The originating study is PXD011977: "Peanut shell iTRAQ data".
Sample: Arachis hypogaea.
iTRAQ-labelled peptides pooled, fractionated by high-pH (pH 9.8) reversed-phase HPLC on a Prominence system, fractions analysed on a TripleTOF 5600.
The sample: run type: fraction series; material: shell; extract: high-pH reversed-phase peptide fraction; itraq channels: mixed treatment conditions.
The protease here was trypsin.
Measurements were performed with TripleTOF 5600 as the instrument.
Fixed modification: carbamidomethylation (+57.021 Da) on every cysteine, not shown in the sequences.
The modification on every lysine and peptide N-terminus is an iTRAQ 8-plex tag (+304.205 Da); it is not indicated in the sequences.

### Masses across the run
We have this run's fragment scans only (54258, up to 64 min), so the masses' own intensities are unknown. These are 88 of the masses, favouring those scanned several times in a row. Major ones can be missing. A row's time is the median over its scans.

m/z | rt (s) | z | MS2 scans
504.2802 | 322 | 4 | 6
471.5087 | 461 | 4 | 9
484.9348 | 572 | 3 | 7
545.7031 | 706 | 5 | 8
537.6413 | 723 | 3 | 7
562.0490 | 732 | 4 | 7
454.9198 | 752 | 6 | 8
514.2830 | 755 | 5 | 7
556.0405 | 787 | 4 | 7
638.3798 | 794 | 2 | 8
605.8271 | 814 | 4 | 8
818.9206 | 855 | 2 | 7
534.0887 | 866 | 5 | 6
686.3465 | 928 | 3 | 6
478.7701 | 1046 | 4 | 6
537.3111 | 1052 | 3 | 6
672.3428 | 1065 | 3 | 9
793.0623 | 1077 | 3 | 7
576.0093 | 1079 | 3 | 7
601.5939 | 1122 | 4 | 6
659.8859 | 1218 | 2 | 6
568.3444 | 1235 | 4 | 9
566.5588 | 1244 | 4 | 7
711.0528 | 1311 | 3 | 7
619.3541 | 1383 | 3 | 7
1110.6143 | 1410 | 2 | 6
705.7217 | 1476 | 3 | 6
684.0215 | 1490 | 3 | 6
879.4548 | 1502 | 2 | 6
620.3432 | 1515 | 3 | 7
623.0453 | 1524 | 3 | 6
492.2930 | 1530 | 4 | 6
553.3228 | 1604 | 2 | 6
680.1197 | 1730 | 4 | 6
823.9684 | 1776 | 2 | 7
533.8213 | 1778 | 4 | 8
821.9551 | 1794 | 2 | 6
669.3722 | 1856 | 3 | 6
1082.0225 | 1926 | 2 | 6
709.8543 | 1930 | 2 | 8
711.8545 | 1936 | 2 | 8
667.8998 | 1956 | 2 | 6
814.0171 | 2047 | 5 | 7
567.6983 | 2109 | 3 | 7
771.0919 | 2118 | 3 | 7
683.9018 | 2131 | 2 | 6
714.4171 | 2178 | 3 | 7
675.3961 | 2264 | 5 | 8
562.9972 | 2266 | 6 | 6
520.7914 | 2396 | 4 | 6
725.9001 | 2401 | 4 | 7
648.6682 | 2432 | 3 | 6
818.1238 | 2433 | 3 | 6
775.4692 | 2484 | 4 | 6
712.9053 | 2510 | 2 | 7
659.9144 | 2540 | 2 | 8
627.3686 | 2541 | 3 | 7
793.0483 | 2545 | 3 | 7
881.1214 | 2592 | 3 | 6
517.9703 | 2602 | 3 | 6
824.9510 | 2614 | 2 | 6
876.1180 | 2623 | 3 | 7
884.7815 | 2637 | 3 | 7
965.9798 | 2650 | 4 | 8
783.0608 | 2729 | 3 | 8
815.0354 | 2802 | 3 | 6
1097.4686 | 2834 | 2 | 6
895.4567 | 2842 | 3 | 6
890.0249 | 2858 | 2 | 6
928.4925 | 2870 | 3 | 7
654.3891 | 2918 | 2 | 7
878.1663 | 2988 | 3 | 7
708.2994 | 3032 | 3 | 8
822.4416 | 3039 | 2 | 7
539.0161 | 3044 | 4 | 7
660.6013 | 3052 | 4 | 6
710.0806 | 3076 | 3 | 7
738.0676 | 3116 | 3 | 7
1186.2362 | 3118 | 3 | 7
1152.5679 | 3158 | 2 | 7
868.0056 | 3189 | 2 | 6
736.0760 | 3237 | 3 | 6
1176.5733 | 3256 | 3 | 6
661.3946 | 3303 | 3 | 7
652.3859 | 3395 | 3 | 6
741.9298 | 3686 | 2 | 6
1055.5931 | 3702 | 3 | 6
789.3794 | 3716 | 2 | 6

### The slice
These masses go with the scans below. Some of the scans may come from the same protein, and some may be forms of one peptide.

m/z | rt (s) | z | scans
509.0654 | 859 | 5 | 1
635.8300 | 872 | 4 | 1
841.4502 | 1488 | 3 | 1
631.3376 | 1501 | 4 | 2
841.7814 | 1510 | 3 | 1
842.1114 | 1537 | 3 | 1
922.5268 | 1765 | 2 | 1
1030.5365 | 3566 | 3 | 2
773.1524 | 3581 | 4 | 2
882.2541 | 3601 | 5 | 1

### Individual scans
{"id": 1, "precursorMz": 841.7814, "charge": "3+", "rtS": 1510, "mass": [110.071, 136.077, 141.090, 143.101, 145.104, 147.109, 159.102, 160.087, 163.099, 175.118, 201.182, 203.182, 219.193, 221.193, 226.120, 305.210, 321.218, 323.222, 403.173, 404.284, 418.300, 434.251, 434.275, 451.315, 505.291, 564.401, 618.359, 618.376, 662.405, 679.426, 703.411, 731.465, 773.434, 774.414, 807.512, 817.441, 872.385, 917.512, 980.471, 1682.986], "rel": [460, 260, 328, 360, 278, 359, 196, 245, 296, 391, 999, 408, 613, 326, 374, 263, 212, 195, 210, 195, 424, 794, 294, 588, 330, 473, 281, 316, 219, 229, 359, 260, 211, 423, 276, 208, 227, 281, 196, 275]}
Ion assignments: y1 +K = 451.32; y2 +I = 564.40; y3 +D = 679.43; b1 +E = 434.25; b2 +A = 505.29; b3 +L = 618.38; b4 +L = 731.47; b6 +AN[Deamidated] = 917.51; b15++ = 980.47; y3-NH3 = 662.41; H immonium = 110.07; cleaved tag = 305.21
Best candidate: EALLAN[Deamidated]NFSQDAHQDIK
Probability correct: 90%

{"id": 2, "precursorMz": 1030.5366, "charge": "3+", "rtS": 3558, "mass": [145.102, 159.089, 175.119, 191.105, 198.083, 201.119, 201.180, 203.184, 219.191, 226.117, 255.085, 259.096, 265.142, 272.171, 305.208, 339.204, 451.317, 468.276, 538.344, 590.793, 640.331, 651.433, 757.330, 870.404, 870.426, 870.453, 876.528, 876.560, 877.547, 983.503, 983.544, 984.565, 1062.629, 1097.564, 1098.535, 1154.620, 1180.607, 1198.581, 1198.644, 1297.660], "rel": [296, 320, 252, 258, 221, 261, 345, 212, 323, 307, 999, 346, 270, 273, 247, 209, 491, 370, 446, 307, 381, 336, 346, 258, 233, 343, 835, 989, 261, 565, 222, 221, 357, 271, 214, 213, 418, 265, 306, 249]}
Ion assignments: y1 +K = 451.32; y2 +S = 538.34; y3 +L = 651.43; y5 +PQ = 876.56; y6 +W = 1062.63; b1 +Y = 468.28; b4 +ECL = 870.43; b5 +L = 983.50; b6 +N = 1097.56; b8 +TV = 1297.66; b7-H2O = 1180.61; internal PQL = 339.20; W immonium = 159.09
Best candidate: YECLLNTVEACAIDAWPQLSK
Probability correct: 99%

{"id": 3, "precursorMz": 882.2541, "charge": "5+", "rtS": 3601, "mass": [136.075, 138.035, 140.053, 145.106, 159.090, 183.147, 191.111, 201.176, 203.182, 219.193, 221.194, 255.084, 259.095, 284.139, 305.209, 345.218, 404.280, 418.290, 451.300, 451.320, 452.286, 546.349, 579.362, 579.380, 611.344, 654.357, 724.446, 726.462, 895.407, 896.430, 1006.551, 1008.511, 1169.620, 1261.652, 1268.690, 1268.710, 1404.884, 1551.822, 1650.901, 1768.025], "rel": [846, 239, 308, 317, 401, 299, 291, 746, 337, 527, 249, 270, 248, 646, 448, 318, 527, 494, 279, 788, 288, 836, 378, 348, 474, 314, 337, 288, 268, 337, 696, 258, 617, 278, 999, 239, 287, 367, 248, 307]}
Ion assignments: y1 +K = 451.32; y2 +C = 611.34; y3 +I = 724.45; b1 +L = 418.29; b2 +Q = 546.35; b6 = 1006.55; b7 +Y = 1169.62; b8 +V = 1268.69; b10 +PW = 1551.82; b11 +V = 1650.90; internal PW = 284.14; Y immonium = 136.08; W immonium = 159.09; cleaved tag = 305.21
Best candidate: LQPPHEYVPWVVVDGEPLYEDYENFLSYICK
Probability correct: 90%

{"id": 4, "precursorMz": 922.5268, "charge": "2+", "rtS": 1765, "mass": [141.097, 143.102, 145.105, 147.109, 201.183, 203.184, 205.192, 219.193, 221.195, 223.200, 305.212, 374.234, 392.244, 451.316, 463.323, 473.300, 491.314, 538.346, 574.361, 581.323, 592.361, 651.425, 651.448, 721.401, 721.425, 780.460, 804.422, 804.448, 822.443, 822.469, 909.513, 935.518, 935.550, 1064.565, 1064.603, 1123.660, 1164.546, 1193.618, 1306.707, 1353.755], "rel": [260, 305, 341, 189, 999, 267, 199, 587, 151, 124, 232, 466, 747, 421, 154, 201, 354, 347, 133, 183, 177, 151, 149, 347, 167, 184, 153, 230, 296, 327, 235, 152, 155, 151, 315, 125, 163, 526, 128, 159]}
Ion assignments: y1 +K = 451.32; y2 +S = 538.35; y3 +L = 651.43; y5 +EE = 909.51; y7 +TI = 1123.66; y9 +TE = 1353.76; b1 +S = 392.24; b2 +V = 491.31; b3 +T = 592.36; b4 +E = 721.40; b5 +T = 822.44; b6 +I = 935.55; b7 +E = 1064.57; b8 +E = 1193.62; b9 +L = 1306.71; b2-H2O = 473.30; b3-H2O = 574.36; b5-H2O = 804.45; a2 = 463.32; cleaved tag = 305.21
Best candidate: SVTETIEELSK
Probability correct: 99%

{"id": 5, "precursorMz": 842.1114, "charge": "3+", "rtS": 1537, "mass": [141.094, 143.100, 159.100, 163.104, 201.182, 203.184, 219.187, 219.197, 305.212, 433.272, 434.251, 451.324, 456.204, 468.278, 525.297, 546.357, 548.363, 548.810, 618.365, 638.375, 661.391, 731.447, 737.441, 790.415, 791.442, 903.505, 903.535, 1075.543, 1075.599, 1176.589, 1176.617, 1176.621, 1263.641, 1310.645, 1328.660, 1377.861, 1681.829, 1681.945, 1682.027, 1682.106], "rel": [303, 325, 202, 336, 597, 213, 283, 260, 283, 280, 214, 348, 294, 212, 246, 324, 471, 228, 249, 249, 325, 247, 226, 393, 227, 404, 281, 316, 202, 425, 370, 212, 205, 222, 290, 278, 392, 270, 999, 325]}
Ion assignments: no ion series assigned
Best candidate: unknown

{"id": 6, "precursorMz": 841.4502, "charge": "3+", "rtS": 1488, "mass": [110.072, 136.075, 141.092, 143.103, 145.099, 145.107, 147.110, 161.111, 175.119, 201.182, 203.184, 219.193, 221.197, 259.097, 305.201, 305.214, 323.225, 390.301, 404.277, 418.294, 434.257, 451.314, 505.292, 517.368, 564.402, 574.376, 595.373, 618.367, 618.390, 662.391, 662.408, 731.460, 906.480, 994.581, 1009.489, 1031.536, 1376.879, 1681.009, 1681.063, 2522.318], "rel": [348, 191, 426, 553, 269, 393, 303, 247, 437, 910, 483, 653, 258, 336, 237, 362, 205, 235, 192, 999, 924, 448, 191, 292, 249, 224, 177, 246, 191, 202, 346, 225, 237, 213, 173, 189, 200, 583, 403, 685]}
Against scan 1, the neutral mass is about 0.99 Da lighter. Recurring here: that scan's b1, b2, b3, b4, y1 and y2.
Ion assignments: y1 +K = 451.31; y2 +I = 564.40; b1 +E = 434.26; b2 +A = 505.29; b3 +L = 618.37; b4 +L = 731.46; y3-NH3 = 662.41; H immonium = 110.07; cleaved tag = 305.21
Best candidate: EALLANNFSQDAHQDIK
Probability correct: 90%

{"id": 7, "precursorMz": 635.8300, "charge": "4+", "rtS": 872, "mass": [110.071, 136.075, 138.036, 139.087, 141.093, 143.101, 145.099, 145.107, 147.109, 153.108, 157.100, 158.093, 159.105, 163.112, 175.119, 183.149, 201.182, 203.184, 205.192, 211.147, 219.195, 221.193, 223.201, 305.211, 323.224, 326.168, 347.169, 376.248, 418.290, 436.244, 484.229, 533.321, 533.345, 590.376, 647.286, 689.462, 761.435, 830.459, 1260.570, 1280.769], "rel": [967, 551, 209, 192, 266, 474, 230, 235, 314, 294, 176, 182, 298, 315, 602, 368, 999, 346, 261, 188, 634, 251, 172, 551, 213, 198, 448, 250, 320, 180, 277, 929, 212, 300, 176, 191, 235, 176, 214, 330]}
Ion assignments: y1 +R = 175.12; y3 +GD = 347.17; y4 +H = 484.23; y5 +Y = 647.29; b1 +L = 418.29; b2 +D = 533.32; b4 +LD = 761.44; b6 +SK = 1280.77; y1-NH3 = 158.09; b5-H2O = 830.46; internal PID = 326.17; H immonium = 110.07; Y immonium = 136.08; cleaved tag = 305.21
Best candidate: LDLDSKPIDQCYHGDR
Probability correct: 99%

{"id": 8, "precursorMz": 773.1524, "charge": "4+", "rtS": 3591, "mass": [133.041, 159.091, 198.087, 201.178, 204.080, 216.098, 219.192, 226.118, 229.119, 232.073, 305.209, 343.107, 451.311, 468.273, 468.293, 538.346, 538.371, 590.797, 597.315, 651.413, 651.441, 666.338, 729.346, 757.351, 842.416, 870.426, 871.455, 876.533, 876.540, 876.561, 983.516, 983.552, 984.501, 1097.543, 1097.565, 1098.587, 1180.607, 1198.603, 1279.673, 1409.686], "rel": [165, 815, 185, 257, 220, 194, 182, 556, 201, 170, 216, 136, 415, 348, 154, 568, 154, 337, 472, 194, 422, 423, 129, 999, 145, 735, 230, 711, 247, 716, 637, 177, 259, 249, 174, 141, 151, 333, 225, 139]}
The same neutral mass as scan 2, in a different charge state. Shared peaks include scan 2's b1, b4, b5, b6, y1, y2, y3 and y5.
Ion assignments: y1 +K = 451.31; y2 +S = 538.35; y3 +L = 651.44; y5 +PQ = 876.54; b1 +Y = 468.27; b2 +E = 597.32; b3 +C = 757.35; b4 +L = 870.43; b5 +L = 983.52; b6 +N = 1097.57; b7 +T = 1198.60; b7-H2O = 1180.61; b8-H2O = 1279.67; b9-NH3 = 1409.69; a3 = 729.35; internal NT-H2O = 198.09; internal AC-CO = 204.08; internal NT = 216.10; internal PQ = 226.12; internal VE = 229.12; internal AC = 232.07; C(cam) immonium = 133.04; W immonium = 159.09; cleaved tag = 305.21
Best candidate: YECLLNTVEACAIDAWPQLSK
Probability correct: 99%

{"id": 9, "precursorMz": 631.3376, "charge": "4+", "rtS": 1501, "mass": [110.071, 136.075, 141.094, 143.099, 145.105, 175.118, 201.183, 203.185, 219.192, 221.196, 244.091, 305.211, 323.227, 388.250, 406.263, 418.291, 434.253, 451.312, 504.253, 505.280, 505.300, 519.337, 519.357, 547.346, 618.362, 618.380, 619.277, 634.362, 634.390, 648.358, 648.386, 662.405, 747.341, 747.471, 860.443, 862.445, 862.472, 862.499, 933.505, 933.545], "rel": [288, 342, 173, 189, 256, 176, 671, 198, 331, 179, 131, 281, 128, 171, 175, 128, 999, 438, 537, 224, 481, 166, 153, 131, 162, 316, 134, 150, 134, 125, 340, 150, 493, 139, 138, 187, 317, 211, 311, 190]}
Same neutral mass as scan 6, at another charge and at about the same time. Shared peaks include scan 6's b1, b2, b3 and y1.
Ion assignments: y1 +K = 451.31; b1 +E = 434.25; b2 +A = 505.30; b3 +L = 618.38; y3-NH3 = 662.41; a1 = 406.26; H immonium = 110.07; cleaved tag = 305.21
Best candidate: EALLANNFSQDAHQDIK
Probability correct: 90%
Apparently also in the isolation window: TLEVDAVIGADGANSR (3+), giving y1 = 175.12; y5 = 504.25; y6 = 619.28; b3 = 648.39; y8 = 747.34

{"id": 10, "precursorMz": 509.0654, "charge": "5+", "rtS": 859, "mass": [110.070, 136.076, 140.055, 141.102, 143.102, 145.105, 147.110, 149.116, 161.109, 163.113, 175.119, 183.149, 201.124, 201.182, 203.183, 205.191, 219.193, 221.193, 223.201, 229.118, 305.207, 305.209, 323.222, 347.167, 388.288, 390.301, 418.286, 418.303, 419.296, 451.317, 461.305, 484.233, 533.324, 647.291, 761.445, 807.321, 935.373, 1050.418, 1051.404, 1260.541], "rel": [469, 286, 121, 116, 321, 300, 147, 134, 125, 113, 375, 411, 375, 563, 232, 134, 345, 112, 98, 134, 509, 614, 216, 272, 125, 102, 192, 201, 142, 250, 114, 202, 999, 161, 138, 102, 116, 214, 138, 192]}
Ion assignments: y1 +R = 175.12; y3 +GD = 347.17; y4 +H = 484.23; y5 +Y = 647.29; y6 +C = 807.32; y7 +Q = 935.37; y8 +D = 1050.42; y10 +PI = 1260.54; b1 +L = 418.30; b2 +D = 533.32; b4 +LD = 761.45; a1 = 390.30; H immonium = 110.07; Y immonium = 136.08
Best candidate: LDLDSKPIDQCYHGDR isolated at M+1
Probability correct: 99%

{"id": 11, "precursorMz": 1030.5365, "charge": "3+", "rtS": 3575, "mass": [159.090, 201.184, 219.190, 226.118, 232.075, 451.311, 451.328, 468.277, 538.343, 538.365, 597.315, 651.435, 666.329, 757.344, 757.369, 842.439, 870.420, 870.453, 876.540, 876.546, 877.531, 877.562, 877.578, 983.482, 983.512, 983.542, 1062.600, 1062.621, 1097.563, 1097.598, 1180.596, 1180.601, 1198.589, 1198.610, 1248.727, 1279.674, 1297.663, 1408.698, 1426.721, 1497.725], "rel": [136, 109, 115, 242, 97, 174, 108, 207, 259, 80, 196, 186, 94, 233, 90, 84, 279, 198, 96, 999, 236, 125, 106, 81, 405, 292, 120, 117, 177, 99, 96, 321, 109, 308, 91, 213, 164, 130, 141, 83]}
Same precursor as scan 2 and at about the same time. Recurring here: scan 2's b5, b6, b8, y1, y2, y3, y5 and y6.
Ion assignments: y1 +K = 451.31; y2 +S = 538.34; y3 +L = 651.44; y5 +PQ = 876.55; y6 +W = 1062.62; b1 +Y = 468.28; b2 +E = 597.32; b3 +C = 757.34; b4 +L = 870.42; b5 +L = 983.51; b6 +N = 1097.56; b7 +T = 1198.61; b8 +V = 1297.66; b9 +E = 1426.72; b7-H2O = 1180.60; b8-H2O = 1279.67; b9-H2O = 1408.70; a4 = 842.44; internal PQ = 226.12; internal AC = 232.08; W immonium = 159.09
Best candidate: YECLLNTVEACAIDAWPQLSK
Probability correct: 99%

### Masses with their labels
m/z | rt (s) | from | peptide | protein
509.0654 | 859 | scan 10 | LDLDSKPIDQCYHGDR isolated at M+1 | a variant or close relative of Gamma-interferon-inducible lysosomal thiol reductase (A0A445EVT5)
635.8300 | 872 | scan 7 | LDLDSKPIDQCYHGDR | a variant or close relative of Gamma-interferon-inducible lysosomal thiol reductase (A0A445EVT5)
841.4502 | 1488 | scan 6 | EALLANNFSQDAHQDIK | 3-hydroxyisobutyryl-CoA hydrolase (A0A445DXE5)
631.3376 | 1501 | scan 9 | EALLANNFSQDAHQDIK | 3-hydroxyisobutyryl-CoA hydrolase (A0A445DXE5)
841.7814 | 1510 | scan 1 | EALLAN[Deamidated]NFSQDAHQDIK | 3-hydroxyisobutyryl-CoA hydrolase (A0A445DXE5)
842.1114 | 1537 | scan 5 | unknown | -
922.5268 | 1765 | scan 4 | SVTETIEELSK | 3-hydroxyisobutyryl-CoA hydrolase (A0A445DXE5)
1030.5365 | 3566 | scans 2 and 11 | YECLLNTVEACAIDAWPQLSK | Gamma-interferon-inducible lysosomal thiol reductase (A0A445EVT5)
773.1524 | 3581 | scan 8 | YECLLNTVEACAIDAWPQLSK | Gamma-interferon-inducible lysosomal thiol reductase (A0A445EVT5)
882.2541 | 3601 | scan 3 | LQPPHEYVPWVVVDGEPLYEDYENFLSYICK | Gamma-interferon-inducible lysosomal thiol reductase (A0A445EVT5)

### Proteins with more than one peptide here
- Scans 1, 4, 6 and 9: 2 peptides of 3-hydroxyisobutyryl-CoA hydrolase (Ahy_A03g014327, A0A445DXE5). These scans cover residues 278-294 and 326-336 of its 454 residues.
- Scans 2, 3, 7, 8, 10 and 11: 3 peptides of Gamma-interferon-inducible lysosomal thiol reductase (Ahy_A01g004342, A0A445EVT5) or of its close relatives.